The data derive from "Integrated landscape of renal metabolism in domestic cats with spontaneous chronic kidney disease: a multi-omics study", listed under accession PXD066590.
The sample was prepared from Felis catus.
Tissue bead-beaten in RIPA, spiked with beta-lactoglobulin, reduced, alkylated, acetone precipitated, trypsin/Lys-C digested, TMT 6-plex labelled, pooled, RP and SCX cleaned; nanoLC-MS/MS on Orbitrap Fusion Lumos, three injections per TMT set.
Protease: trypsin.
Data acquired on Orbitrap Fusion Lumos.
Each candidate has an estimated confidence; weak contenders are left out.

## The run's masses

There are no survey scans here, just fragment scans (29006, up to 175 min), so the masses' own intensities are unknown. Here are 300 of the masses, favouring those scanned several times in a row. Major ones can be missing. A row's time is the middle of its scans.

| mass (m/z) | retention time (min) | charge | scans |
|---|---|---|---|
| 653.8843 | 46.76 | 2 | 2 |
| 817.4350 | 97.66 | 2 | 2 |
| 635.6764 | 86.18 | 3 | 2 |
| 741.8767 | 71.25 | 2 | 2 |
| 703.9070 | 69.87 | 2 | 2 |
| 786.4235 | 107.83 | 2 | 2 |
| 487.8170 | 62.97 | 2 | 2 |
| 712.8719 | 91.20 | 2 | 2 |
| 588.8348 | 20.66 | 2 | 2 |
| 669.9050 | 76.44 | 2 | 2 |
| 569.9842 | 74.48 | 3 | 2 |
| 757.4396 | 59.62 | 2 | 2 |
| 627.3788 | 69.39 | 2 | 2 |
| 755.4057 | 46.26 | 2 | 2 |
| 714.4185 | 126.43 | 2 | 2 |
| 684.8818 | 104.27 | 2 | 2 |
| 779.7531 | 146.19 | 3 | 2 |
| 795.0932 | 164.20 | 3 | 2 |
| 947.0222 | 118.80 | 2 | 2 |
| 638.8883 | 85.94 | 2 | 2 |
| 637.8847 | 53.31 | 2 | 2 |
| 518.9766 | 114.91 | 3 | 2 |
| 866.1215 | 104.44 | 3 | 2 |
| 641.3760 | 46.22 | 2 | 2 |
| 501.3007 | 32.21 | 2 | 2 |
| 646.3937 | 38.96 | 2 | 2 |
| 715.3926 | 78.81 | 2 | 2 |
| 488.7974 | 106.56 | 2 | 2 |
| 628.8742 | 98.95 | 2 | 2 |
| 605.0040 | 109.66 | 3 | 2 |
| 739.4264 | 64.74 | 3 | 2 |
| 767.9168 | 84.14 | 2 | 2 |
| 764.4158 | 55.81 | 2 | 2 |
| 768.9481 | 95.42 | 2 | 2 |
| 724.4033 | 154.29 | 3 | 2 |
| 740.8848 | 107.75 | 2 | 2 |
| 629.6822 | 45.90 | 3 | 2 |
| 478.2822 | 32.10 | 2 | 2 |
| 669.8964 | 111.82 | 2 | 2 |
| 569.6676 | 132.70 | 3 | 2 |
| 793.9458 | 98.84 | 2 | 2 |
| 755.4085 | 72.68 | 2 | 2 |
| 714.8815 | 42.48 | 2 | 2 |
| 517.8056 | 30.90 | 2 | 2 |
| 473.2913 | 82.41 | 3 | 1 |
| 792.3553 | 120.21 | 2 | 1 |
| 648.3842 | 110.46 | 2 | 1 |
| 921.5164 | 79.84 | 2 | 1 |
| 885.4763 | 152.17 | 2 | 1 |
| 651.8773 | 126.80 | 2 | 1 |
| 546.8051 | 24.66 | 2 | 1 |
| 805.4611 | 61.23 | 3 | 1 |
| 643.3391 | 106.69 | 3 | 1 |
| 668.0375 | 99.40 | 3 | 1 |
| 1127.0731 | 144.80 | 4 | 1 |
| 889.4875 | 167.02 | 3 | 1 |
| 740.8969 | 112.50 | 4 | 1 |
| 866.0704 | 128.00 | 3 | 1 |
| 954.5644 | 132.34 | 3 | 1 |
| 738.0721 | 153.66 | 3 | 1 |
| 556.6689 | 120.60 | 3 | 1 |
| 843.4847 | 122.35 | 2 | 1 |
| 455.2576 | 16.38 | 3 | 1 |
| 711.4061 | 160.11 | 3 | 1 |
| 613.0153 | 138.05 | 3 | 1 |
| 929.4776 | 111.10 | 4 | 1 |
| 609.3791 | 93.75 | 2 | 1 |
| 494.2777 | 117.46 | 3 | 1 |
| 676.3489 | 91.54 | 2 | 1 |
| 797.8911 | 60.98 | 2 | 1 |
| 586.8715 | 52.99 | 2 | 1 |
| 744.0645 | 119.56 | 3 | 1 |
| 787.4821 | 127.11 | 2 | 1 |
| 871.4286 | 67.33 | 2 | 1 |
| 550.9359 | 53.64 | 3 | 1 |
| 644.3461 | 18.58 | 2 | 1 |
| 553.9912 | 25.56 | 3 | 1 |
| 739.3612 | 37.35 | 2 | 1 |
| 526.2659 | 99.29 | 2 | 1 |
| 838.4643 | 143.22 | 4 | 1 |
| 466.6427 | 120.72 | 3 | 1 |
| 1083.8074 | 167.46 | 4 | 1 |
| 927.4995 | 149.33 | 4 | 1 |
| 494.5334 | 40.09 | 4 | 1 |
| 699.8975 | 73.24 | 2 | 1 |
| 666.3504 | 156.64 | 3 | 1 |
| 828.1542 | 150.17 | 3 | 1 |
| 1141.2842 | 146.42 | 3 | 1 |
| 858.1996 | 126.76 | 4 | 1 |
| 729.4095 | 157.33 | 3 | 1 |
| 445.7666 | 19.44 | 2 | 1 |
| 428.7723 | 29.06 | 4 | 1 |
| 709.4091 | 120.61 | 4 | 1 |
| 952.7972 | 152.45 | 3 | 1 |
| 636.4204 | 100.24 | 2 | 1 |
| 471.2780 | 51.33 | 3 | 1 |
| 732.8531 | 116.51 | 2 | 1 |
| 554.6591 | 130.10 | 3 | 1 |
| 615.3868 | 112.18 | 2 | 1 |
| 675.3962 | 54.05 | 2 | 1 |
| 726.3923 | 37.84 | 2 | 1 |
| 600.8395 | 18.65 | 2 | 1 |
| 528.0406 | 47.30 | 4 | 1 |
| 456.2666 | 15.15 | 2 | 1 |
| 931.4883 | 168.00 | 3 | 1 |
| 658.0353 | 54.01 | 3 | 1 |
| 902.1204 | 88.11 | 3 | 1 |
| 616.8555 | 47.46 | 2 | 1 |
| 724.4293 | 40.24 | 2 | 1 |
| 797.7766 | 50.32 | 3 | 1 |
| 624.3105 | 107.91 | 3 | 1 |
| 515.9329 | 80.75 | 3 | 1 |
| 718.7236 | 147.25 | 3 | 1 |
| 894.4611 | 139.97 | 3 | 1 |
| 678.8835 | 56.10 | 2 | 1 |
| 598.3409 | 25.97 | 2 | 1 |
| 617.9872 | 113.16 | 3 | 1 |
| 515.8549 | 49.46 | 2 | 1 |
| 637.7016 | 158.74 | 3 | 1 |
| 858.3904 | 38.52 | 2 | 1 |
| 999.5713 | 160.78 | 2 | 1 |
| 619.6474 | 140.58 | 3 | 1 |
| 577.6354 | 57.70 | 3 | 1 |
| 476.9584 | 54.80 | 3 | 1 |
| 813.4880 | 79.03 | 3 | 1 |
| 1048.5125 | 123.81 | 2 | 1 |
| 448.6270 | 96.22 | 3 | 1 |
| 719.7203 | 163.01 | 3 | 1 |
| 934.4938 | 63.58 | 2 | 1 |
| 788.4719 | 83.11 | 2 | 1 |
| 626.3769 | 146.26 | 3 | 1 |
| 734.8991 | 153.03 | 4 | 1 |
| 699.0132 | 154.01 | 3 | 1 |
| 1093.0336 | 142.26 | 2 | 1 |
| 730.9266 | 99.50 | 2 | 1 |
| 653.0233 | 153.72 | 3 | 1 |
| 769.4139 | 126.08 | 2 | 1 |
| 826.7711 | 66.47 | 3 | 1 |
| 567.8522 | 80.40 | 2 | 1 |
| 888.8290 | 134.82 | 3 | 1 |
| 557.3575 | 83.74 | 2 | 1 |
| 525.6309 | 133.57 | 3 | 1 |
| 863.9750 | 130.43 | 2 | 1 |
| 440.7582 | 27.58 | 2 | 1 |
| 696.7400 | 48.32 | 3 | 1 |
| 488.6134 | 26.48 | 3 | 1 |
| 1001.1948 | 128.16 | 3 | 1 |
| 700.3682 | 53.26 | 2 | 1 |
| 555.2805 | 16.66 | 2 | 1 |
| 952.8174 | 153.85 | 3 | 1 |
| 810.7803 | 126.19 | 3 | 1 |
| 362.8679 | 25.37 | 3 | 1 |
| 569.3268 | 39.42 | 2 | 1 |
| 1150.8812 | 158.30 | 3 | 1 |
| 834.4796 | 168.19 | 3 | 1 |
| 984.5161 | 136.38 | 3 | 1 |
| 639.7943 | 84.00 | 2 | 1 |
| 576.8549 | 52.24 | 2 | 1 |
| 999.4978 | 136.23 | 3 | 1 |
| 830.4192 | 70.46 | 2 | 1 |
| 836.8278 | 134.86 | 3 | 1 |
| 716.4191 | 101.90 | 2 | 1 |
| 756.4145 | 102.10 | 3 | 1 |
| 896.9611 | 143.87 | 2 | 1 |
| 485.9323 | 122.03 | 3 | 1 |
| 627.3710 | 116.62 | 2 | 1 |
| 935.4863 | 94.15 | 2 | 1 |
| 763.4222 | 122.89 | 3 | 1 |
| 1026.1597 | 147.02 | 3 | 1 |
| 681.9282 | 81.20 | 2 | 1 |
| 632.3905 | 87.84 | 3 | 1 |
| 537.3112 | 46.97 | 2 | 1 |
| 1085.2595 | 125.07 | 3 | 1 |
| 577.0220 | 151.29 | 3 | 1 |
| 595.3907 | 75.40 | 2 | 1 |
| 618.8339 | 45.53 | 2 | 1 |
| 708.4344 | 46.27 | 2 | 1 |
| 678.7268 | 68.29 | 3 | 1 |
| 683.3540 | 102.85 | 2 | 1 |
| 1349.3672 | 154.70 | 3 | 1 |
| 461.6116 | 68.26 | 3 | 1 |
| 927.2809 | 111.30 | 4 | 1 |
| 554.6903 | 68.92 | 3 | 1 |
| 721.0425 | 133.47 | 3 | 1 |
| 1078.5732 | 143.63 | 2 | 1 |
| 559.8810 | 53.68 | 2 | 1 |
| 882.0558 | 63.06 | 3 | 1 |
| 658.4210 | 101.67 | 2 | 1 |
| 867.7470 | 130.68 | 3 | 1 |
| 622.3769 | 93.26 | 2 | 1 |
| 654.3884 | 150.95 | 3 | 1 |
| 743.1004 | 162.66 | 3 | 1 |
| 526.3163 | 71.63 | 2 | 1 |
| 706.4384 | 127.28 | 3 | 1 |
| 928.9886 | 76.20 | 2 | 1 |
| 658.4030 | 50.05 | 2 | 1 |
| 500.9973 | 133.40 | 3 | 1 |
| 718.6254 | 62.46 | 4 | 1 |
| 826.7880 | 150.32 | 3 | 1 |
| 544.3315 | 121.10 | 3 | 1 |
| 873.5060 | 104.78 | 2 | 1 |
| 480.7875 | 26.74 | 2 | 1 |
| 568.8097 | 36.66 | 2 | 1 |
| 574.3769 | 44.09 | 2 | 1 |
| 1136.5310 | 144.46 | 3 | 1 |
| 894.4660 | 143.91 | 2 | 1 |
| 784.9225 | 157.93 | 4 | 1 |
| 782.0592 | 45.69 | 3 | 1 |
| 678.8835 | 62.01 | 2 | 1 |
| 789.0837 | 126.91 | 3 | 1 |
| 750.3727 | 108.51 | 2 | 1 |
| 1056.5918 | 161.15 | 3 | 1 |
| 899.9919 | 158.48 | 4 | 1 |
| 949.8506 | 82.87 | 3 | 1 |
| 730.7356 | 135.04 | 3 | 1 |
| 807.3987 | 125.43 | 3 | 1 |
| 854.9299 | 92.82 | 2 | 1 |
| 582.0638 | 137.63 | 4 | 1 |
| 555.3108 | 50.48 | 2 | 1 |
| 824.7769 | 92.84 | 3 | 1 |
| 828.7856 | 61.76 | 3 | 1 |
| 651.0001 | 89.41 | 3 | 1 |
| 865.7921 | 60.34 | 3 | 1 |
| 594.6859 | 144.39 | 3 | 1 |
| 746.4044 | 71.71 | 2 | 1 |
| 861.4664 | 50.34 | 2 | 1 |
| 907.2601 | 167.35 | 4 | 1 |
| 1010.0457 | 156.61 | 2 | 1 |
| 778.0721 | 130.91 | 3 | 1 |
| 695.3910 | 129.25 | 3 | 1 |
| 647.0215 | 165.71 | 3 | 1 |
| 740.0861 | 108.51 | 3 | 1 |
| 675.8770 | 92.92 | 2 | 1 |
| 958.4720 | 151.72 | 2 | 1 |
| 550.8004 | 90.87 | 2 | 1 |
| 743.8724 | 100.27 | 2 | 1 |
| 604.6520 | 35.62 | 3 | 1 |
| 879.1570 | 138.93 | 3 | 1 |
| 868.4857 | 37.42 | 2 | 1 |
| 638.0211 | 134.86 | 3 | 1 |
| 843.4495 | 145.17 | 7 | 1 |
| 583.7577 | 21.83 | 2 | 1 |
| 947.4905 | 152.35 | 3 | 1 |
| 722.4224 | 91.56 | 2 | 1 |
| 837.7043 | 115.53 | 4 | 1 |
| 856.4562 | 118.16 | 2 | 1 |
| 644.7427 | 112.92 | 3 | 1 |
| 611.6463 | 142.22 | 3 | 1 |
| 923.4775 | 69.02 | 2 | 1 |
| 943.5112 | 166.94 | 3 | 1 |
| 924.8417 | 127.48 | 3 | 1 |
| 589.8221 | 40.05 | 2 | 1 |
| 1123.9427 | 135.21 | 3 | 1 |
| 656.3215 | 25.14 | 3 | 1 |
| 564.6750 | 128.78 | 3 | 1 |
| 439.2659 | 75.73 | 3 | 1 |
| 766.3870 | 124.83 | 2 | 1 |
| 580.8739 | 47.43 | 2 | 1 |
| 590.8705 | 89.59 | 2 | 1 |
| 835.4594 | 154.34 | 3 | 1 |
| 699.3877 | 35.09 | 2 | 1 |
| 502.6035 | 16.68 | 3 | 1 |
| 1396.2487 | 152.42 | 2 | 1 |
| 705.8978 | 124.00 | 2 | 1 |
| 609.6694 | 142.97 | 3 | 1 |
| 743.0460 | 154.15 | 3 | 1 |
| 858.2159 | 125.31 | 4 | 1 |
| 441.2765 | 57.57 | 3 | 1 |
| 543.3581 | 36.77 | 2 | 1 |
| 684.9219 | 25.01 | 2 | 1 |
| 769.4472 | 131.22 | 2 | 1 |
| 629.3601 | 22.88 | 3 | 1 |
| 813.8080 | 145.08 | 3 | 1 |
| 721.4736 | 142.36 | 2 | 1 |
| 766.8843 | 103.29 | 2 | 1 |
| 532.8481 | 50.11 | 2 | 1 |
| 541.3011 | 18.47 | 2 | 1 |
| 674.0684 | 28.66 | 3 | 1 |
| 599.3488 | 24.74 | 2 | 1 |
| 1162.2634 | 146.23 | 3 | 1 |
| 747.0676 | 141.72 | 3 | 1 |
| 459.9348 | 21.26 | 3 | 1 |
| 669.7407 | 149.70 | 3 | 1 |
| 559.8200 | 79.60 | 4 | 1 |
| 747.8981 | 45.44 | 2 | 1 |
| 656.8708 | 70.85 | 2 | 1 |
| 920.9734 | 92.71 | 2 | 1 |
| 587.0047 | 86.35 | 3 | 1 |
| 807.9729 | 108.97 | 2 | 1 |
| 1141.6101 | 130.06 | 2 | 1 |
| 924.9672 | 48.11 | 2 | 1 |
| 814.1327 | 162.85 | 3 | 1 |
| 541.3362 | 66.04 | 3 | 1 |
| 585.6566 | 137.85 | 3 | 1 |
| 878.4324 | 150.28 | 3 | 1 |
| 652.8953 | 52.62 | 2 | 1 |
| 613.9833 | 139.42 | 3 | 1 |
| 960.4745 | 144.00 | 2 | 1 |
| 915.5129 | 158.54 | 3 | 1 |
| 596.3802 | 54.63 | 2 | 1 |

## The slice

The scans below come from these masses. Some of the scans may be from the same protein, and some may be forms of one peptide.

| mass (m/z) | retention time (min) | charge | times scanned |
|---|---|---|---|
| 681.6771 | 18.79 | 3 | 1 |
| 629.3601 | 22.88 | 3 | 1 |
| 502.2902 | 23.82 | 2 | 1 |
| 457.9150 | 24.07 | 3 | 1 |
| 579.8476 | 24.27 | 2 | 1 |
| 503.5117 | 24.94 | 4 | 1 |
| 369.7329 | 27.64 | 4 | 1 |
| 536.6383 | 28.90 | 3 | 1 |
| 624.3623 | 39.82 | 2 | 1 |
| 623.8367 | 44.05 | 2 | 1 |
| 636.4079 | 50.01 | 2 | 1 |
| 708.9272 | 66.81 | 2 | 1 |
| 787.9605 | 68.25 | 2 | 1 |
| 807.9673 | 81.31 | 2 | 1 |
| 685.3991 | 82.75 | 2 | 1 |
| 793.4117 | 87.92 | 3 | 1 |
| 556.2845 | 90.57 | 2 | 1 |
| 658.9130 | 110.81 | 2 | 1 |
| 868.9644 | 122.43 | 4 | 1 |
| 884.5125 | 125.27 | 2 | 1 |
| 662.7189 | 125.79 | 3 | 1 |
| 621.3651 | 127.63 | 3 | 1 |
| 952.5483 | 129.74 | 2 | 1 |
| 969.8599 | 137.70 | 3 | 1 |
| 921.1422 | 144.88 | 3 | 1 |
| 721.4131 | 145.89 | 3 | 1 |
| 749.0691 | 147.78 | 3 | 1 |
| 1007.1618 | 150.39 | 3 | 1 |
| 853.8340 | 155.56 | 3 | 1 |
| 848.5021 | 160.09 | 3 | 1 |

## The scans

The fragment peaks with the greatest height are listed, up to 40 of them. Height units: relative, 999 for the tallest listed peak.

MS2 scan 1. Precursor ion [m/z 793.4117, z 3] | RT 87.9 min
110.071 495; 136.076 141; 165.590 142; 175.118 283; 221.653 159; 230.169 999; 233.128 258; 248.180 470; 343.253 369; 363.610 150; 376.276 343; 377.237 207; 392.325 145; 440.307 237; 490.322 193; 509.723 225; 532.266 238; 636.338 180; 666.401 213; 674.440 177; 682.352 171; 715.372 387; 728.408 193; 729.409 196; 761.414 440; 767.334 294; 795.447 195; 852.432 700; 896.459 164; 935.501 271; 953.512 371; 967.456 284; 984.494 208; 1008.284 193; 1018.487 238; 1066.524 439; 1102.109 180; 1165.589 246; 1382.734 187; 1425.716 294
Marked peaks: {"intact tag": 230.17, "y8": 852.43, "immonium H": 110.07, "y10": 1066.52, "y7": 715.37, "b7": 953.51, "b1": 343.25, "y13": 1425.72, "y9": 967.46, "y1": 175.12, "b7-H2O": 935.50, "y11": 1165.59, "y19++": 1018.49, "b2": 440.31, "b4": 666.40, "b5": 795.45, "immonium Y": 136.08}
Matches:
- [+229.1629]-LPPEEASPYVVDHGESGPLR (99%)
Protein: SEC24 homolog C, COPII coat complex component (SEC24C, A0ABI7ZV11)

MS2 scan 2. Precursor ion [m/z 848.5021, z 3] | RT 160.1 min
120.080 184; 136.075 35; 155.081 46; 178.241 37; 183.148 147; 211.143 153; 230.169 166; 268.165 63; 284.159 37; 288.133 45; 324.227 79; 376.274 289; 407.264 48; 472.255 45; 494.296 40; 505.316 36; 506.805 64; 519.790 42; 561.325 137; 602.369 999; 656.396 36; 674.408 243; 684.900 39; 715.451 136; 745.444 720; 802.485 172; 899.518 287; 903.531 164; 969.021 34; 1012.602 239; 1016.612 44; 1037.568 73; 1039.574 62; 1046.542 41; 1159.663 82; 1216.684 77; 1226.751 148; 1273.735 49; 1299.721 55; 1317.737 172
Marked peaks: {"y3": 602.37, "b5": 745.44, "y1": 376.27, "b7": 899.52, "b4": 674.41, "b8": 1012.60, "immonium F": 120.08, "b11": 1317.74, "y5": 802.49, "intact tag": 230.17, "y6": 903.53, "int. PL": 211.14, "y9": 1226.75, "int. PL-CO": 183.15, "b3": 561.33, "y4": 715.45, "b9": 1159.66, "int. PLL": 324.23, "b10": 1216.68, "int. PGL": 268.17, "b11-H2O": 1299.72, "int. PG": 155.08, "int. PGLFG": 472.26, "y7": 1016.61, "b4-H2O": 656.40, "y2": 505.32}
Matches:
- [+229.1629]-VMTIAPGLFGTPLLTSLPEK[+229.1629] (99%)
Protein: Ketoreductase domain-containing protein (HSD17B10, A0ABI7W894)

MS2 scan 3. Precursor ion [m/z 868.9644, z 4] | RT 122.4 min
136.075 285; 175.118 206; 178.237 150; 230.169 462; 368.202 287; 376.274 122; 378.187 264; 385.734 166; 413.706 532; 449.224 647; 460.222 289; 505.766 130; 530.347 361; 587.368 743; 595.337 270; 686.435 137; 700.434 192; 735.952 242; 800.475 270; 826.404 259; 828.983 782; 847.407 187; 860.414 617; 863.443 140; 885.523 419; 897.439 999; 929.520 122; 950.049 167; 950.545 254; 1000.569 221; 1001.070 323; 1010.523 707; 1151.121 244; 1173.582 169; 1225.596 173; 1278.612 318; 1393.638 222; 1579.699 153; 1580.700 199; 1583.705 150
Marked peaks: {"b6": 897.44, "y12++": 828.98, "y4": 587.37, "b7": 1010.52, "b6++": 449.22, "b5++": 413.71, "intact tag": 230.17, "y13++": 885.52, "y3": 530.35, "y15++ 13C": 1001.07, "immonium Y": 136.08, "b3": 595.34, "y6": 800.48, "b4++": 378.19, "b5": 826.40, "y14++ 13C": 950.55, "y10++": 735.95, "y15++": 1000.57, "y9++": 700.43, "b8": 1173.58, "y14++": 950.05, "y5": 686.44, "b7++": 505.77, "y1": 376.27, "y7": 929.52}
Matches:
- [+229.1629]-HIDC[+57.0215]AAIYGNETEIGEALK[+229.1629]ENVGPGK[+229.1629] (99%)
Protein: Aldo-keto reductase family 1 member A1 (AKR1A1, A0ABI8A0B5)

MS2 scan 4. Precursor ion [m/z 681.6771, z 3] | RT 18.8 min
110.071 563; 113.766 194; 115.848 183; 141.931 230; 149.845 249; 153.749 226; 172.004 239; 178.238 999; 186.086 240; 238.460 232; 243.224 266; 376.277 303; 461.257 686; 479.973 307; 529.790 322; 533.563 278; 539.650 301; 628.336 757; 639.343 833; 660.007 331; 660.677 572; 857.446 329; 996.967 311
Marked peaks: {"b8++": 461.26, "immonium H": 110.07, "b9++": 529.79, "y1": 376.28}
Matches:
- [+229.1629]-AAVAAGNHHADM[+15.9949]EM[+15.9949]K[+229.1629] (60%)
- other (40%)
Protein: peptidylprolyl isomerase (FKBP4, A0ABI7Z705), if the peptide is right

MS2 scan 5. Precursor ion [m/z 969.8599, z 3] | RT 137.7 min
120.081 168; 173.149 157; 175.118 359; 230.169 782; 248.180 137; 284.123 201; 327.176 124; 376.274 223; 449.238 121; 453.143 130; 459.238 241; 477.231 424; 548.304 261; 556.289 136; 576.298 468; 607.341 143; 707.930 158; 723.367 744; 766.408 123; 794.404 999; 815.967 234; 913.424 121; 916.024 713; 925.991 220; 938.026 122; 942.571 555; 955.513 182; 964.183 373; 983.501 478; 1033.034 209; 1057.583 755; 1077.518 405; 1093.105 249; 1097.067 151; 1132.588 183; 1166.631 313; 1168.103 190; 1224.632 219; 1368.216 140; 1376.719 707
Marked peaks: {"b5": 794.40, "intact tag": 230.17, "b4": 723.37, "y15++": 916.02, "y9": 942.57, "b14++": 983.50, "b3": 576.30, "b2": 477.23, "b8": 1077.52, "precursor-NH3+++": 964.18, "y1": 175.12, "y20++": 1166.63, "a3": 548.30, "y19++": 1093.11, "y13++": 815.97, "b13++": 925.99, "b19++": 1224.63, "b15++": 1033.03, "int. PAD": 284.12, "b18++": 1168.10, "b17++": 1132.59, "immonium F": 120.08, "y11++": 707.93, "b16++": 1097.07, "a5": 766.41, "a2": 449.24}
Matches:
- [+229.1629]-SC[+57.0215]VFAPADVTSEK[+229.1629]DVQAALTLAR (99%)
Protein: Ketoreductase domain-containing protein (HSD17B10, A0ABI7W894)

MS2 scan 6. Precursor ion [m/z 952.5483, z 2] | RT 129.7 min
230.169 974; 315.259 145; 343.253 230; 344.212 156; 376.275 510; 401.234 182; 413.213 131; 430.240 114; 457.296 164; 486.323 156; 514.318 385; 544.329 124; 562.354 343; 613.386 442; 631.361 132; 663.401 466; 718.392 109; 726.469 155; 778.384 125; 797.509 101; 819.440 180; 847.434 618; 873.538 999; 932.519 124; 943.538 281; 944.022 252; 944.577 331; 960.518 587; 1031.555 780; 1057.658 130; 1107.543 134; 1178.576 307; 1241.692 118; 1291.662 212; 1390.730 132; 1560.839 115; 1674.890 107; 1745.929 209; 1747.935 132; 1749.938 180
Marked peaks: {"y5": 873.54, "intact tag": 230.17, "b8": 1031.56, "b6": 847.43, "b7": 960.52, "y1": 376.28, "y3": 663.40, "y2": 562.35, "y6": 944.58, "precursor-H2O++": 943.54, "b1": 343.25, "a6": 819.44, "b2": 457.30, "a1": 315.26, "b4": 631.36, "y7": 1057.66, "a7": 932.52, "b3": 544.33, "b10": 1241.69, "b5": 718.39}
Matches:
- [+229.1629]-LNSSSELAPITWK[+229.1629] (99%)
Protein: Glycine cleavage system P protein (GLDC, A0ABI7X759)

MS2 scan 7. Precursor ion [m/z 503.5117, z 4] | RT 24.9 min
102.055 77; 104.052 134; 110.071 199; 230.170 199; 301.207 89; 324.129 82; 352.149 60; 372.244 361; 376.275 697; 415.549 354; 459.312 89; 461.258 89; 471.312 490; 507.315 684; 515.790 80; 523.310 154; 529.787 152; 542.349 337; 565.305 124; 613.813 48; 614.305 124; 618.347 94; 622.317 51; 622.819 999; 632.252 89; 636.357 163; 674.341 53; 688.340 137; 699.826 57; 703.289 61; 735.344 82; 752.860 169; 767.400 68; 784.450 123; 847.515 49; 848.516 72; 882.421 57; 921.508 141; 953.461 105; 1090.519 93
Marked peaks: {"b11++": 622.82, "y1": 376.28, "y2": 507.32, "b3": 471.31, "b2": 372.24, "b11+++": 415.55, "b4": 542.35, "immonium H": 110.07, "intact tag": 230.17, "b13++": 752.86, "y3": 636.36, "b9++": 529.79, "b8": 921.51, "b12++": 688.34, "immonium M": 104.05, "b10++": 565.31, "b7": 784.45, "y6": 953.46, "y3-H2O": 618.35, "y7": 1090.52, "b8++": 461.26, "b1": 301.21, "int. HAD": 324.13, "y11++": 735.34, "immonium E": 102.06, "y4": 767.40, "y5": 882.42, "y10++": 699.83, "b11-H2O++": 613.81}
Matches:
- [+229.1629]-AAVAAGNHHADMEMK[+229.1629] (99%)
Protein: peptidylprolyl isomerase (FKBP4, A0ABI7Z705)

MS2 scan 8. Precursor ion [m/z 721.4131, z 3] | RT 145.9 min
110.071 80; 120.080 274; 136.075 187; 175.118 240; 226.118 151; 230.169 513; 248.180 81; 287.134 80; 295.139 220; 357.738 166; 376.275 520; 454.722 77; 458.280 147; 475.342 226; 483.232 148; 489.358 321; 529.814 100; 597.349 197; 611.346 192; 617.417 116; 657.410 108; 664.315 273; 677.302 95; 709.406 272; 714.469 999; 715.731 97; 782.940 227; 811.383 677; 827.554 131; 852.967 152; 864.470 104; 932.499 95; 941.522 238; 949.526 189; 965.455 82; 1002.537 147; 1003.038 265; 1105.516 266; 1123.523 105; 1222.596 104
Marked peaks: {"y4": 714.47, "b5": 811.38, "y1": 376.28, "intact tag": 230.17, "y2": 489.36, "immonium F": 120.08, "b4": 664.32, "b9-H2O": 1105.52, "y15+++": 611.35, "y4++": 357.74, "int. PQ": 226.12, "y5": 827.55, "y3": 617.42, "b9": 1123.52, "b10": 1222.60, "precursor-NH3+++": 715.73, "b7": 965.46}
Matches:
- [+229.1629]-TAM[+15.9949]DFPGASVILPQLK[+229.1629] (99%)
Protein: Aminomethyltransferase (AMT, A0ABI7ZV58)

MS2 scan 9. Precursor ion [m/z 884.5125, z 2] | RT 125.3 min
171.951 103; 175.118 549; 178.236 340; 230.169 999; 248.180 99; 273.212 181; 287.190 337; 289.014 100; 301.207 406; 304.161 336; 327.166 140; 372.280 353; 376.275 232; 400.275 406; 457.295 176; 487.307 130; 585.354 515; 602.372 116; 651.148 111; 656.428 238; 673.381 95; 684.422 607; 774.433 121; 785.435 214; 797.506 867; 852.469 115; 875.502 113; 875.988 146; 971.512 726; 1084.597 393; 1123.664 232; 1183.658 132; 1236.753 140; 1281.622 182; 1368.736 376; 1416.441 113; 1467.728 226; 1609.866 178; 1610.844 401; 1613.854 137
Marked peaks: {"intact tag": 230.17, "b6": 797.51, "y8": 971.51, "b5": 684.42, "y1": 175.12, "b4": 585.35, "b2": 400.28, "y9": 1084.60, "y12": 1368.74, "a2": 372.28, "b1": 287.19, "y2": 304.16, "a5": 656.43, "b9": 1123.66, "b3": 457.30, "precursor-NH3++": 875.99, "int. PTQ": 327.17, "b10": 1236.75, "y10": 1183.66, "precursor-H2O++": 875.50}
Matches:
- [+229.1629]-GIGQVLPTQLVEER (99%)
Protein: Focal adhesion kinase 1 (PTK2, A0ABI7WGA3)

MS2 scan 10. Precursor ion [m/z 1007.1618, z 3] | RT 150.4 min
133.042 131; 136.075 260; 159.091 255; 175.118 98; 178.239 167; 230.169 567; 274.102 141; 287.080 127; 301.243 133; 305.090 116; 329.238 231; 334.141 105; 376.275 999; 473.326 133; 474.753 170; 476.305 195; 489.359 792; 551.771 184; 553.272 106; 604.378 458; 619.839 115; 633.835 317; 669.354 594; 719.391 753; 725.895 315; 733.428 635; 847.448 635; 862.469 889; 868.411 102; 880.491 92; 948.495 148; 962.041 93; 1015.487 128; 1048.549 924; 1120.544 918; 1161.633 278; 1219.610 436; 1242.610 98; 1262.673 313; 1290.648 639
Marked peaks: {"y1": 376.28, "y6": 1048.55, "b8": 1120.54, "y5": 862.47, "y2": 489.36, "b4": 719.39, "b10": 1290.65, "y4": 733.43, "b5": 847.45, "intact tag": 230.17, "b9": 1219.61, "y8": 1262.67, "y7": 1161.63, "immonium Y": 136.08, "immonium W": 159.09, "b1": 329.24, "b2": 476.31, "b6": 948.50, "int. TGD": 274.10, "a1": 301.24, "immonium C(cam)": 133.04, "int. C[+57.0215]GS-H2O": 287.08, "int. C[+57.0215]GS": 305.09}
Matches:
- [+229.1629]-VFQN[+0.9840]QTGDVAC[+57.0215]GSYTLWEEDLK[+229.1629] (90%)
- [+229.1629]-VFQ[+0.9840]NQTGDVAC[+57.0215]GSYTLWEEDLK[+229.1629] (10%)
Protein: Glucosylceramidase beta 3 (gene/pseudogene) (GBA3, A0ABI7ZGT9)

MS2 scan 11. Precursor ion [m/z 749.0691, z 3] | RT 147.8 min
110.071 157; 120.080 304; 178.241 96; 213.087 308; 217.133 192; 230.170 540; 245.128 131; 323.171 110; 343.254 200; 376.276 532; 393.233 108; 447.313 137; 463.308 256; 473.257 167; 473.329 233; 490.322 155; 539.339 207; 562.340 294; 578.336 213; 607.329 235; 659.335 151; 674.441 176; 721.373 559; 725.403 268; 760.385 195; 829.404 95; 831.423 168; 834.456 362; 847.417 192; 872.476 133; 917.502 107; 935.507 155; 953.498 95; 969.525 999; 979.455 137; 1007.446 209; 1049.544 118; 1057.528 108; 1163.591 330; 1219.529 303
Marked peaks: {"y6": 969.53, "b5": 721.37, "intact tag": 230.17, "y1": 376.28, "b6": 834.46, "b9": 1163.59, "immonium F": 120.08, "y4": 725.40, "y2": 463.31, "b3": 607.33, "y3": 578.34, "int. PF-CO": 217.13, "b7": 935.51, "y5": 872.48, "int. PF": 245.13, "b8": 1049.54, "b1": 393.23, "b7-H2O": 917.50}
Matches:
- [+229.1629]-YVDGGITNNIPFFDSK[+229.1629] (99%)
Protein: PNPLA domain-containing protein (MMP23B, A0ABI7YDC0)

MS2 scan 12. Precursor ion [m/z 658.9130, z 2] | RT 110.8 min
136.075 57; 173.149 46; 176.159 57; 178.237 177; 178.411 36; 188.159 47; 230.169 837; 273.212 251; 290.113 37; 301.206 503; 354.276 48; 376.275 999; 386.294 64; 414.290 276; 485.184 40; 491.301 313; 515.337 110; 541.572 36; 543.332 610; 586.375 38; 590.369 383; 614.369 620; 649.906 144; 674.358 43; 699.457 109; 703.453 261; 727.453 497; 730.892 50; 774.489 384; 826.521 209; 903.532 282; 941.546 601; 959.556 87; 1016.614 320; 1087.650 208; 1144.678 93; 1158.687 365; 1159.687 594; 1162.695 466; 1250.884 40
Marked peaks: {"y1": 376.28, "intact tag": 230.17, "b4": 614.37, "b3": 543.33, "b7": 941.55, "b1": 301.21, "b5": 727.45, "y5": 774.49, "y3": 590.37, "y7": 1016.61, "y2": 491.30, "y6": 903.53, "b2": 414.29, "y4": 703.45, "a1": 273.21, "b6": 826.52, "precursor-H2O++": 649.91, "a3": 515.34, "a5": 699.46, "a2": 386.29, "a4": 586.38}
Matches:
- [+229.1629]-ALEALVDK[+229.1629] (99%)
Protein: Aldo-keto reductase family 1 member A1 (AKR1A1, A0ABI8A0B5)

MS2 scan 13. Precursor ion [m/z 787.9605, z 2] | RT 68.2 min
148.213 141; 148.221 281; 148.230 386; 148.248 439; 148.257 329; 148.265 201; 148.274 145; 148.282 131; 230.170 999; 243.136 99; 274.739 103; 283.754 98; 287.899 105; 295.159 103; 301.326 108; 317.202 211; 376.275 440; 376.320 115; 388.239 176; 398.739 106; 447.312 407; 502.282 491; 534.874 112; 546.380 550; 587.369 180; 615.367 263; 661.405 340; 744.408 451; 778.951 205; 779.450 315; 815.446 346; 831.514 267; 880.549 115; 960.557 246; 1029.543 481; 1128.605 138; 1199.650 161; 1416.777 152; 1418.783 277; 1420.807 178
Marked peaks: {"intact tag": 230.17, "y3": 546.38, "b3": 502.28, "b8": 1029.54, "b5": 744.41, "y1": 376.28, "y2": 447.31, "b6": 815.45, "y4": 661.41, "precursor-NH3++": 779.45, "y6": 831.51, "b4": 615.37, "y7": 960.56, "b1": 317.20, "precursor-H2O++": 778.95, "a4": 587.37, "b2": 388.24, "b10": 1199.65, "b9": 1128.61, "int. IE": 243.14}
Matches:
- [+229.1629]-SANIEAVDVAK[+229.1629] (99%)
Protein: Glycine cleavage system P protein (GLDC, A0ABI7X759)

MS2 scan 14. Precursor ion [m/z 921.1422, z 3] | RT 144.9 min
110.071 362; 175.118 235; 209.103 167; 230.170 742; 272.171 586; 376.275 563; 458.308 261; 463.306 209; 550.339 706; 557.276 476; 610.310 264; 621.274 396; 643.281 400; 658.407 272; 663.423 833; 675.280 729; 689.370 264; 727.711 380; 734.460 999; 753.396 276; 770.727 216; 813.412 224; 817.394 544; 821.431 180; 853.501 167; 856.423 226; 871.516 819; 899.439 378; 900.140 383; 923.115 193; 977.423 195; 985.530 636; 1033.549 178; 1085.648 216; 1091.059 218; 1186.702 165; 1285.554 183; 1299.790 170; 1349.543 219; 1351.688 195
Marked peaks: {"y5": 734.46, "y4": 663.42, "y6": 871.52, "intact tag": 230.17, "y3": 550.34, "y1": 376.28, "b5": 817.39, "b3-CH4SO": 557.28, "b3": 621.27, "immonium H": 110.07, "b5-CH4SO": 753.40, "b9": 1349.54, "y8": 1085.65, "y2": 463.31, "b6": 977.42, "b9-CH4SO": 1285.55, "y10": 1299.79, "y6-H2O": 853.50, "int. HA": 209.10, "y9": 1186.70}
Matches:
- [+229.1629]-M[+15.9949]EDPVC[+57.0215]ENEILTTLHAISSK[+229.1629] (99%)
Protein: Glycine cleavage system P protein (GLDC, A0ABI7X759)

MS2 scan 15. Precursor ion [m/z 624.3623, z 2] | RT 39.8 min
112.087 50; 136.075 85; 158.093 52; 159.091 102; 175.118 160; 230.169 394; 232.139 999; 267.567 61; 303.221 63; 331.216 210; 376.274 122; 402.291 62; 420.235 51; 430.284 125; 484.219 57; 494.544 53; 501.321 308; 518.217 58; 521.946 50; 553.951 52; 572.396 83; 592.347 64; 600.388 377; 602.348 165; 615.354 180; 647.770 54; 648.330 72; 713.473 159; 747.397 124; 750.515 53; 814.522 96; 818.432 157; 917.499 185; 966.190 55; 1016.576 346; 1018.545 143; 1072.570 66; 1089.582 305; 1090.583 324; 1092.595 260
Marked peaks: {"y2": 232.14, "intact tag": 230.17, "b4": 600.39, "b8": 1016.58, "b3": 501.32, "b1": 331.22, "y9": 917.50, "precursor-H2O++": 615.35, "y1": 175.12, "b5": 713.47, "y8": 818.43, "b2": 430.28, "y7": 747.40, "b6": 814.52, "a4": 572.40, "y6": 648.33, "a1": 303.22, "a2": 402.29, "y5-NH3": 518.22, "y1-NH3": 158.09, "immonium R-NH3": 112.09}
Matches:
- [+229.1629]-TVAVITSDGR (99%)
Protein: U6 snRNA-associated Sm-like protein LSm8 (LSM8, A0ABI7W4E7)

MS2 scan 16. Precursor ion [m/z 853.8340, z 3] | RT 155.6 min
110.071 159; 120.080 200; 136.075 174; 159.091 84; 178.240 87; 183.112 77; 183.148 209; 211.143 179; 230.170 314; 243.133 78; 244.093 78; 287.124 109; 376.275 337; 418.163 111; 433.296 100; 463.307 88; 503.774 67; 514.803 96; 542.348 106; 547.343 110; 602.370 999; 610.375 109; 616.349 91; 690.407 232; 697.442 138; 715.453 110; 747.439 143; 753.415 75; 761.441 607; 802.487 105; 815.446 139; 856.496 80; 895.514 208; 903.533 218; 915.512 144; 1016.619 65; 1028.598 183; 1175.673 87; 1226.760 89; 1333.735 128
Compared with scan 2, this peptide measures about 16.00 Da heavier. Shared peaks include scan 2's y1, y3, y4, y5, y6, y7 and y9. Shifted by that mass: that scan's b4 to 690.41, b5 to 761.44, b7 to 915.51, b8 to 1028.60, b9 to 1175.67.
Marked peaks: {"y3": 602.37, "b5": 761.44, "y1": 376.28, "intact tag": 230.17, "b4": 690.41, "y6": 903.53, "int. PL-CO": 183.15, "immonium F": 120.08, "b8": 1028.60, "int. PL": 211.14, "b7": 915.51, "y4-H2O": 697.44, "b11": 1333.74, "y4": 715.45, "y5": 802.49, "y9": 1226.76, "b9": 1175.67, "y7": 1016.62}
Matches:
- [+229.1629]-VM[+15.9949]TIAPGLFGTPLLTSLPEK[+229.1629] (99%)
Protein: Ketoreductase domain-containing protein (HSD17B10, A0ABI7W894)

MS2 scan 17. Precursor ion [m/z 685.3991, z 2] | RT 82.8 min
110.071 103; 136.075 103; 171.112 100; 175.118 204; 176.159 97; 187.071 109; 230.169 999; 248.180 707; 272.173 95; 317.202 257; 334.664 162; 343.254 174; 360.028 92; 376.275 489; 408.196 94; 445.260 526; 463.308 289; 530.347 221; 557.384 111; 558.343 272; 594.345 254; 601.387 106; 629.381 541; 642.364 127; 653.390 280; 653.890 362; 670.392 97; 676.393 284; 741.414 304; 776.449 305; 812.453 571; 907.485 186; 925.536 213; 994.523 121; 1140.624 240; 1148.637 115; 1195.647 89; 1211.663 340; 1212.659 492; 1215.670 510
Marked peaks: {"intact tag": 230.17, "y5": 812.45, "b4": 629.38, "b2": 445.26, "y1": 376.28, "b5": 776.45, "y4": 741.41, "y2": 463.31, "precursor-H2O++": 676.39, "b3": 558.34, "b1": 317.20, "y3": 594.35, "a3": 530.35, "y6": 925.54, "b6": 907.49, "b7": 994.52, "a4": 601.39}
Matches:
- [+229.1629]-SQIAFMSK[+229.1629] (99%)
Protein: Glucosylceramidase beta 3 (gene/pseudogene) (GBA3, A0ABI7ZGT9)

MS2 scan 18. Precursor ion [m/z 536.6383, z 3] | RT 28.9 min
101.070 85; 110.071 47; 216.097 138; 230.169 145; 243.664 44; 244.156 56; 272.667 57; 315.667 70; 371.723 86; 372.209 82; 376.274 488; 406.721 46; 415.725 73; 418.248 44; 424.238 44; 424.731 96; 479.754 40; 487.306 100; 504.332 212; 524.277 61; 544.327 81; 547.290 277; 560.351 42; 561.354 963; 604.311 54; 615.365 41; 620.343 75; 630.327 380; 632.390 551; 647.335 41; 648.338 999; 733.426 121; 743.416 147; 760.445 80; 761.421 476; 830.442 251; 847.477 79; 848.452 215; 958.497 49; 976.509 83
Marked peaks: {"b4": 648.34, "y3": 561.35, "y4": 632.39, "y1": 376.27, "b5": 761.42, "b4-H2O": 630.33, "b3": 547.29, "b6-H2O": 830.44, "b6": 848.45, "y2": 504.33, "b5-H2O": 743.42, "intact tag": 230.17, "int. SQ": 216.10, "a5": 733.43, "y2-NH3": 487.31, "immonium Q": 101.07, "b7": 976.51, "y3-NH3": 544.33, "y5": 760.45, "y6": 847.48, "a4": 620.34, "y3-NH3++": 272.67, "y2-NH3++": 244.16, "b7-H2O": 958.50, "b2": 418.25, "y4-NH3": 615.37}
Matches:
- [+229.1629]-TSETLSQAGQK[+229.1629] (99%)
Protein: Tumor protein D52 (TPD52, A0ABI7W8N9)

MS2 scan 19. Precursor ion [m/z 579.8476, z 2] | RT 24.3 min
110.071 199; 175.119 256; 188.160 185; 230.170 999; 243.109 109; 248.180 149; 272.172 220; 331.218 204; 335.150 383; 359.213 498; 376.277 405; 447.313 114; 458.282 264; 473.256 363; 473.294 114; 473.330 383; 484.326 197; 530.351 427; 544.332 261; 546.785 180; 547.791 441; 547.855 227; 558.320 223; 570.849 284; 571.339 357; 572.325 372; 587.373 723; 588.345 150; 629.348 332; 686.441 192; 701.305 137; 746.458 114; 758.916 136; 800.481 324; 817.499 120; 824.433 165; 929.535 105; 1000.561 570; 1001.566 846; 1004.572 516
Against scan 3, the neutral mass is about 2314.15 Da lighter. The peaks in common include that scan's y1, y3, y4, y5 and y6.
Marked peaks: {"intact tag": 230.17, "y4": 587.37, "b1": 359.21, "y3": 530.35, "y1": 376.28, "b3": 572.33, "b2": 473.26, "precursor-NH3++": 571.34, "b4": 629.35, "y6": 800.48, "precursor-H2O++": 570.85, "a3": 544.33, "a1": 331.22, "y5": 686.44}
Matches:
- [+229.1629]-ENVGPGK[+229.1629] (99%)
Protein: Aldo-keto reductase family 1 member A1 (AKR1A1, A0ABI8A0B5)

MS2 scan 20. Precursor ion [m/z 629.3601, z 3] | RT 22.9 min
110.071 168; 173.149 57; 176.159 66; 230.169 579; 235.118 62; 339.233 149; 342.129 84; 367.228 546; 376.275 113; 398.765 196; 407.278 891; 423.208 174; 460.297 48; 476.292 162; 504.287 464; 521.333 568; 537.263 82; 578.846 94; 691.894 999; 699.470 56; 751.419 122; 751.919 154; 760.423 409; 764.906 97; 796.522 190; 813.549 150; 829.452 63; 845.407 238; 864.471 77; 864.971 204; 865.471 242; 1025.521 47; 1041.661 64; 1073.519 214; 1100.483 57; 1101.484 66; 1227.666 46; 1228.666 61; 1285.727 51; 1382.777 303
Marked peaks: {"y10++": 691.89, "y5++": 407.28, "intact tag": 230.17, "y7++": 521.33, "b1": 367.23, "b2": 504.29, "y11++": 760.42, "y10": 1382.78, "b5": 845.41, "b7": 1073.52, "y5-NH3++": 398.77, "y5-NH3": 796.52, "b5++": 423.21, "immonium H": 110.07, "a2": 476.29, "y11-H2O++ 13C": 751.92, "y5": 813.55, "a1": 339.23, "y11-H2O++": 751.42, "y1": 376.28, "y8++": 578.85, "int. PED": 342.13, "b7++": 537.26, "y7": 1041.66, "int. HP": 235.12, "y4-NH3": 699.47, "y9": 1285.73}
Matches:
- [+229.1629]-HHPEDVEPALRK[+229.1629] (99%)
Protein: Aldo-keto reductase family 1 member A1 (AKR1A1, A0ABI8A0B5)

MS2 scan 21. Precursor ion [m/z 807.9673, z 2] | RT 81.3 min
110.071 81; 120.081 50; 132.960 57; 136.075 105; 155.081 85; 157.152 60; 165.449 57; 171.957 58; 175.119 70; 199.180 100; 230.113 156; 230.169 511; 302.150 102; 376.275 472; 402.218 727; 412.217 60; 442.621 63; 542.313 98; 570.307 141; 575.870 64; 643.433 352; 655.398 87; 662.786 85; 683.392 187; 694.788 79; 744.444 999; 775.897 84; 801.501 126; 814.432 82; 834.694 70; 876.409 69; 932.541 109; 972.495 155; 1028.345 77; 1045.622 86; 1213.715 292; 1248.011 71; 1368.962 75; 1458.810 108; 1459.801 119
Marked peaks: {"b2": 402.22, "intact tag": 230.17, "y1": 376.28, "y4": 643.43, "y10": 1213.72, "b5": 683.39, "b8": 972.50, "b4": 570.31, "y6": 801.50, "y7": 932.54, "a4": 542.31, "a5": 655.40, "y8": 1045.62, "b6": 814.43}
Matches:
- [+229.1629]-GDPALMASPAVK[+229.1629] (99%)
Protein: NAD(P)H-hydrate epimerase (NAXE, A0ABI7X533)

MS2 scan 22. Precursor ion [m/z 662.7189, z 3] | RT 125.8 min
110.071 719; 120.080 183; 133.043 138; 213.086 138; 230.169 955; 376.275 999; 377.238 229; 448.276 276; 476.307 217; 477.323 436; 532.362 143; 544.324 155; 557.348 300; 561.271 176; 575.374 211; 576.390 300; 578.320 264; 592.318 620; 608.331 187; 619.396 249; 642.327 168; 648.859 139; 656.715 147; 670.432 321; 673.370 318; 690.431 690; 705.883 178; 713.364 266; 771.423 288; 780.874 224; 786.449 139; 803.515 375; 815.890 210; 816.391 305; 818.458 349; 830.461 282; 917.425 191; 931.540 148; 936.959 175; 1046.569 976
Marked peaks: {"y1": 376.28, "b7": 1046.57, "intact tag": 230.17, "immonium H": 110.07, "y4": 690.43, "b8++": 592.32, "y2": 477.32, "y5": 803.52, "b5": 818.46, "y3": 576.39, "b1": 377.24, "b2": 476.31, "b3": 575.37, "immonium F": 120.08, "b10++": 705.88, "b6": 931.54, "precursor-H2O+++": 656.72, "b9++": 648.86}
Matches:
- [+229.1629]-FVVDQLDHLNVTK[+229.1629] (99%)
Protein: Mitochondrial ribosomal protein L57 (A0ABI7Z1Q2)

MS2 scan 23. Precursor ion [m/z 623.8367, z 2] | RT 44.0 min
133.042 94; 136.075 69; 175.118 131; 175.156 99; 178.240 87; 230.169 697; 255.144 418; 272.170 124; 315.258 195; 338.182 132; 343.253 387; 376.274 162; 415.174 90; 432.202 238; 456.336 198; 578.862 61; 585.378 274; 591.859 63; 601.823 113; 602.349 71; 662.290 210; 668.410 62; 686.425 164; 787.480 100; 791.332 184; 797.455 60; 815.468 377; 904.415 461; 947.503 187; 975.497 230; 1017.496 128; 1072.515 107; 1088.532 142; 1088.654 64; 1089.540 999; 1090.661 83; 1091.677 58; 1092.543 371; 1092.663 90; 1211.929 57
Marked peaks: {"intact tag": 230.17, "y7": 904.42, "y2-NH3": 255.14, "b1": 343.25, "b5": 815.47, "b3": 585.38, "y3": 432.20, "b6": 975.50, "y5": 662.29, "b2": 456.34, "a1": 315.26, "a6": 947.50, "y6": 791.33, "b4": 686.43, "y1": 175.12, "y2": 272.17, "immonium C(cam)": 133.04, "y3-NH3": 415.17, "b4-H2O": 668.41, "b5-H2O": 797.46}
Matches:
- [+229.1629]-LLETEC[+57.0215]PR (99%)
Protein: Protein S100 (S100A8, A0ABI7WQM1)

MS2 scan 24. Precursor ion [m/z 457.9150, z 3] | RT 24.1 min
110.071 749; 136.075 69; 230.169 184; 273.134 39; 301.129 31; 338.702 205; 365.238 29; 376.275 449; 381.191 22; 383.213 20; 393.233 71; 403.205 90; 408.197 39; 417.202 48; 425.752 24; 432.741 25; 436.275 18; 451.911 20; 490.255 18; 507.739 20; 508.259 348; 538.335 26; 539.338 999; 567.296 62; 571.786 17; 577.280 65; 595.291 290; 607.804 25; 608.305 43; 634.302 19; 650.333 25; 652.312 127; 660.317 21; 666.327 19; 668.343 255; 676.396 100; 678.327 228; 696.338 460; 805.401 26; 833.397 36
Marked peaks: {"y2": 539.34, "immonium H": 110.07, "b4": 696.34, "y1": 376.28, "b2": 508.26, "b3": 595.29, "a4": 668.34, "b4-H2O": 678.33, "y3++": 338.70, "intact tag": 230.17, "y3": 676.40, "b1": 393.23, "immonium Y": 136.08, "b3-H2O": 577.28, "a3": 567.30, "b5++": 417.20, "int. HY-CO": 273.13, "b5-H2O++": 408.20, "b5": 833.40, "int. HY": 301.13, "a1": 365.24, "a5": 805.40, "y5++": 432.74, "precursor-H2O+++": 451.91, "y6++": 490.26}
Matches:
- [+229.1629]-YDSTHYK[+229.1629] (99%)
Protein: Aldo-keto reductase family 1 member A1 (AKR1A1, A0ABI8A0B5)

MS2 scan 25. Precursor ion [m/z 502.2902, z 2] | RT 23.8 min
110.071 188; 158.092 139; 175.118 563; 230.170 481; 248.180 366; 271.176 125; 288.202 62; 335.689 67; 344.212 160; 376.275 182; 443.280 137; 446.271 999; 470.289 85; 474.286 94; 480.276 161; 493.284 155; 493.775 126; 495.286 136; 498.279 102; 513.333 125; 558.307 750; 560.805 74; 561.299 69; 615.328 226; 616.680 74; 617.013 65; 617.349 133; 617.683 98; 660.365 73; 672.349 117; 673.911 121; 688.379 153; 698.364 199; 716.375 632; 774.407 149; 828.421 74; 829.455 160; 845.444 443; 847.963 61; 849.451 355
Marked peaks: {"y4": 446.27, "b3": 558.31, "b5": 716.38, "y1": 175.12, "intact tag": 230.17, "b4": 615.33, "b5-H2O": 698.36, "b1": 344.21, "b6": 829.46, "precursor-H2O++": 493.28, "a5": 688.38, "y1-NH3": 158.09, "b2": 443.28, "precursor-NH3++": 493.78, "y2-NH3": 271.18, "y6": 660.37, "y5": 561.30, "y2": 288.20}
Matches:
- [+229.1629]-NVDGTIR (99%)
Protein: Aldo-keto reductase family 1 member A1 (AKR1A1, A0ABI8A0B5)

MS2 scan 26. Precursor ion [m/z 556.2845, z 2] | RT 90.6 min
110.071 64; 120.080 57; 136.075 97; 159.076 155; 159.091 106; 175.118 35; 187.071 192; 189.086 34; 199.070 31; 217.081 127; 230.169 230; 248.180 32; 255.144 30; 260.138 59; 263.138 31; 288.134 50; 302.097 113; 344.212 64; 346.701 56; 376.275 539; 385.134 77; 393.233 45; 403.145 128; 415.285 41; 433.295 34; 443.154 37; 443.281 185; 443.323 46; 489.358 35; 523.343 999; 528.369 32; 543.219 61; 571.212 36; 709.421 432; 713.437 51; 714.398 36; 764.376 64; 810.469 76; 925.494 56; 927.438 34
Marked peaks: {"y2": 523.34, "y1": 376.28, "y3": 709.42, "intact tag": 230.17, "b2": 187.07, "a2": 159.08, "b4": 403.15, "int. DT": 217.08, "b3": 302.10, "immonium W": 159.09, "b4-H2O": 385.13, "y4": 810.47, "int. TW-CO": 260.14, "immonium F": 120.08, "y5": 925.49, "int. TW": 288.13, "b5-H2O": 571.21, "int. DT-CO": 189.09, "int. DT-H2O": 199.07}
Matches:
- DADTWFK[+229.1629] (98%)
Protein: Protein S100 (S100A8, A0ABI7WQM1)

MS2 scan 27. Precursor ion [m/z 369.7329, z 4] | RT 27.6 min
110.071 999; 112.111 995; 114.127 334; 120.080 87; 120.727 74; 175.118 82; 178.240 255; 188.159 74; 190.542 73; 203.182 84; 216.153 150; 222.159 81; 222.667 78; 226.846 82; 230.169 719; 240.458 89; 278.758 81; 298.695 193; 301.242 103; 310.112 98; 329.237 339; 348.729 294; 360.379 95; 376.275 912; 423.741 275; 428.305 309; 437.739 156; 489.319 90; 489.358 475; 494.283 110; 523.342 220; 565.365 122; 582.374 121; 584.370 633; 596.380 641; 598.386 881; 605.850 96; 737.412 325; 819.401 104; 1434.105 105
Marked peaks: {"immonium H": 110.07, "y1": 376.28, "intact tag": 230.17, "y2": 489.36, "b1": 329.24, "b5": 737.41, "b2": 428.31, "b6++": 437.74, "b3": 565.37, "b7++": 494.28, "a1": 301.24, "int. HGD": 310.11}
Matches:
- [+229.1629]-VVHGDHILK[+229.1629] (99%)
Protein: Cytochrome P450 family 8 subfamily B member 1 (CYP8B1, A0ABI7X064)

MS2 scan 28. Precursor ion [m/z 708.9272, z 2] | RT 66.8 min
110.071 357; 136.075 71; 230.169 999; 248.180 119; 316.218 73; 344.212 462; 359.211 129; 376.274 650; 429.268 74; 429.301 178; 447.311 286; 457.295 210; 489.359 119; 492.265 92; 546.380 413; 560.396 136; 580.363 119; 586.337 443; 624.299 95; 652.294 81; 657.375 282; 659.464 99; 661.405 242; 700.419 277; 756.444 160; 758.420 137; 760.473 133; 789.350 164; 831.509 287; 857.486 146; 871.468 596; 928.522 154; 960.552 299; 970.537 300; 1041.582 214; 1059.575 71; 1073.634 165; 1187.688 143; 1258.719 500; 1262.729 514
Against scan 13, the neutral mass is about 158.07 Da lighter. Recurring here: that scan's y1, y2, y3, y4, y6 and y7. Moved by the same mass: scan 13's b3 to 344.21 (b1 here), b4 to 457.30 (b2 here), b5 to 586.34 (b3 here), b6 to 657.38 (b4 here), b8 to 871.47 (b6 here).
Marked peaks: {"intact tag": 230.17, "y1": 376.27, "b6": 871.47, "b1": 344.21, "b3": 586.34, "y3": 546.38, "b7": 970.54, "y7": 960.55, "y6": 831.51, "y2": 447.31, "b4": 657.38, "y4": 661.41, "b8": 1041.58, "b2": 457.30, "a2": 429.30, "y8": 1073.63, "b5": 756.44, "y5": 760.47, "a1": 316.22}
Matches:
- [+229.1629]-NIEAVDVAK[+229.1629] (99%)
Protein: Glycine cleavage system P protein (GLDC, A0ABI7X759)

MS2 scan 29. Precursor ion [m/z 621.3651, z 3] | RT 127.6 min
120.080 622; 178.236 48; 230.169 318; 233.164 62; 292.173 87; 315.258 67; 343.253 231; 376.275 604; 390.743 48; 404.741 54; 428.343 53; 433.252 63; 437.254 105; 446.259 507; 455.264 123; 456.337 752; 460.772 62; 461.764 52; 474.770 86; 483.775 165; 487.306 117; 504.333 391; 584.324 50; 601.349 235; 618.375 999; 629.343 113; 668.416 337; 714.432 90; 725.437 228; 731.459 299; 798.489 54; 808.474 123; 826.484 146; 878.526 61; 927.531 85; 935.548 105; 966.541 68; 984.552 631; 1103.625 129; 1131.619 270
Marked peaks: {"y3": 618.38, "b2": 456.34, "b8": 984.55, "immonium F": 120.08, "y1": 376.28, "y2": 504.33, "b4": 668.42, "intact tag": 230.17, "y4": 731.46, "b9": 1131.62, "y3-NH3": 601.35, "b1": 343.25, "b5": 725.44, "b6": 826.48, "a9": 1103.63, "b6-H2O": 808.47, "y2-NH3": 487.31, "y6": 935.55, "y4-NH3": 714.43, "b7": 927.53, "b8-H2O": 966.54, "a1": 315.26, "y5": 878.53, "a6": 798.49, "a2": 428.34}
Matches:
- [+229.1629]-LLPDGTTGFINQK[+229.1629] (99%)
Protein: Glucosylceramidase beta 3 (gene/pseudogene) (GBA3, A0ABI7ZGT9)

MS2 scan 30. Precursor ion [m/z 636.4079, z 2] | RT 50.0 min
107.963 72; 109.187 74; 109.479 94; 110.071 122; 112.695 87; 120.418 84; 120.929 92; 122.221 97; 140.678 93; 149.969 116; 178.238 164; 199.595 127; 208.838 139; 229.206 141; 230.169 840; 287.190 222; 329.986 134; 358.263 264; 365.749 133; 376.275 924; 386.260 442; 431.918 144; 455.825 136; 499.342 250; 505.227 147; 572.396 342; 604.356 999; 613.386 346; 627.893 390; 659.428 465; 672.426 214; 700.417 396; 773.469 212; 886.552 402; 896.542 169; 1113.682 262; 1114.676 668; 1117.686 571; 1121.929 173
Marked peaks: {"y1": 376.28, "intact tag": 230.17, "y4": 659.43, "b2": 386.26, "y6": 886.55, "b5": 700.42, "precursor-NH3++": 627.89, "b4": 613.39, "y3": 572.40, "a2": 358.26, "b3": 499.34, "b1": 287.19, "a5": 672.43, "y5": 773.47, "b7": 896.54}
Matches:
- [+229.1629]-GVLNSPVK[+229.1629] (99%)
Protein: SEC24 homolog C, COPII coat complex component (SEC24C, A0ABI7ZV11)

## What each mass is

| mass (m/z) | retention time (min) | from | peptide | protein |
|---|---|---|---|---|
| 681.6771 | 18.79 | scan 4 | [+229.1629]-AAVAAGNHHADM[+15.9949]EM[+15.9949]K[+229.1629] (uncertain) | FKBP4, if the peptide is right |
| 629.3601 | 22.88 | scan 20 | [+229.1629]-HHPEDVEPALRK[+229.1629] | AKR1A1 |
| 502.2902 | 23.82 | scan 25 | [+229.1629]-NVDGTIR | AKR1A1 |
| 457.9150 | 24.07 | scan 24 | [+229.1629]-YDSTHYK[+229.1629] | AKR1A1 |
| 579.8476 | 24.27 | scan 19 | [+229.1629]-ENVGPGK[+229.1629] | AKR1A1 |
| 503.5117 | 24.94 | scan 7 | [+229.1629]-AAVAAGNHHADMEMK[+229.1629] | FKBP4 |
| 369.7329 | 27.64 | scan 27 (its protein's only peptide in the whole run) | [+229.1629]-VVHGDHILK[+229.1629] | CYP8B1 (rests on one peptide) |
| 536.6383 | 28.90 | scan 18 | [+229.1629]-TSETLSQAGQK[+229.1629] | TPD52 |
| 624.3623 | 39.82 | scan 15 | [+229.1629]-TVAVITSDGR | LSM8 |
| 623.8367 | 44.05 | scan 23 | [+229.1629]-LLETEC[+57.0215]PR | S100A8 |
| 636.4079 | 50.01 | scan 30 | [+229.1629]-GVLNSPVK[+229.1629] | SEC24C |
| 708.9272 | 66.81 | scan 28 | [+229.1629]-NIEAVDVAK[+229.1629] | GLDC |
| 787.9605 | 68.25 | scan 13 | [+229.1629]-SANIEAVDVAK[+229.1629] | GLDC |
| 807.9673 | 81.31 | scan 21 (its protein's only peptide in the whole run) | [+229.1629]-GDPALMASPAVK[+229.1629] | NAXE (rests on one peptide) |
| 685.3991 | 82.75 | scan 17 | [+229.1629]-SQIAFMSK[+229.1629] | GBA3 |
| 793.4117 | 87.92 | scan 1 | [+229.1629]-LPPEEASPYVVDHGESGPLR | SEC24C |
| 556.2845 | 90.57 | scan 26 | DADTWFK[+229.1629] | S100A8 |
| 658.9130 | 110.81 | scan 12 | [+229.1629]-ALEALVDK[+229.1629] | AKR1A1 |
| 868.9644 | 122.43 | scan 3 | [+229.1629]-HIDC[+57.0215]AAIYGNETEIGEALK[+229.1629]ENVGPGK[+229.1629] | AKR1A1 |
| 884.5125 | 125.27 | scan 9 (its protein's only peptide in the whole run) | [+229.1629]-GIGQVLPTQLVEER | PTK2 (rests on one peptide) |
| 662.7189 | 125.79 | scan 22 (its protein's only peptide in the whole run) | [+229.1629]-FVVDQLDHLNVTK[+229.1629] | Mitochondrial ribosomal protein L57 (A0ABI7Z1Q2) (rests on one peptide) |
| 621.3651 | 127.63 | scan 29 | [+229.1629]-LLPDGTTGFINQK[+229.1629] | GBA3 |
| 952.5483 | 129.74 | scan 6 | [+229.1629]-LNSSSELAPITWK[+229.1629] | GLDC |
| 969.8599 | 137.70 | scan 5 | [+229.1629]-SC[+57.0215]VFAPADVTSEK[+229.1629]DVQAALTLAR | HSD17B10 |
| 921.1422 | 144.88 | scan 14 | [+229.1629]-M[+15.9949]EDPVC[+57.0215]ENEILTTLHAISSK[+229.1629] | GLDC |
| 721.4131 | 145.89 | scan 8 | [+229.1629]-TAM[+15.9949]DFPGASVILPQLK[+229.1629] | AMT |
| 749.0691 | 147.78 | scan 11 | [+229.1629]-YVDGGITNNIPFFDSK[+229.1629] | MMP23B |
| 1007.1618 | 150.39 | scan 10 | [+229.1629]-VFQN[+0.9840]QTGDVAC[+57.0215]GSYTLWEEDLK[+229.1629] (site uncertain) | GBA3 |
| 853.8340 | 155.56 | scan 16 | [+229.1629]-VM[+15.9949]TIAPGLFGTPLLTSLPEK[+229.1629] | HSD17B10 |
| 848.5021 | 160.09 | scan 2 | [+229.1629]-VMTIAPGLFGTPLLTSLPEK[+229.1629] | HSD17B10 |

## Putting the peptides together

- Scans 1 and 30: 2 peptides of SEC24 homolog C, COPII coat complex component (SEC24C, A0ABI7ZV11). These scans cover residues 430-449 and 883-890 of its 1119 residues.
- Scans 2, 5 and 16: 2 peptides of Ketoreductase domain-containing protein (HSD17B10, A0ABI7W894). These scans cover residues 57-79 and 193-212 of its 261 residues.
- Scans 3, 12, 19, 20, 24 and 25: 6 peptides of Aldo-keto reductase family 1 member A1 (AKR1A1, A0ABI8A0B5). These scans cover residues 43-68, 86-97, 128-141 and 146-153 of its 325 residues.
- Scans 6, 13, 14 and 28: 4 peptides of Glycine cleavage system P protein (GLDC, A0ABI7X759). These scans cover residues 106-125, 561-573 and 872-882 of its 1019 residues.
- Scans 10, 17 and 29: 3 peptides of Glucosylceramidase beta 3 (gene/pseudogene) (GBA3, A0ABI7ZGT9). These scans cover residues 43-64, 83-95 and 270-277 of its 469 residues.
- Scans 23 and 26: 2 peptides of Protein S100 (S100A8, A0ABI7WQM1). These scans cover residues 72-79 and 85-91 of its 124 residues.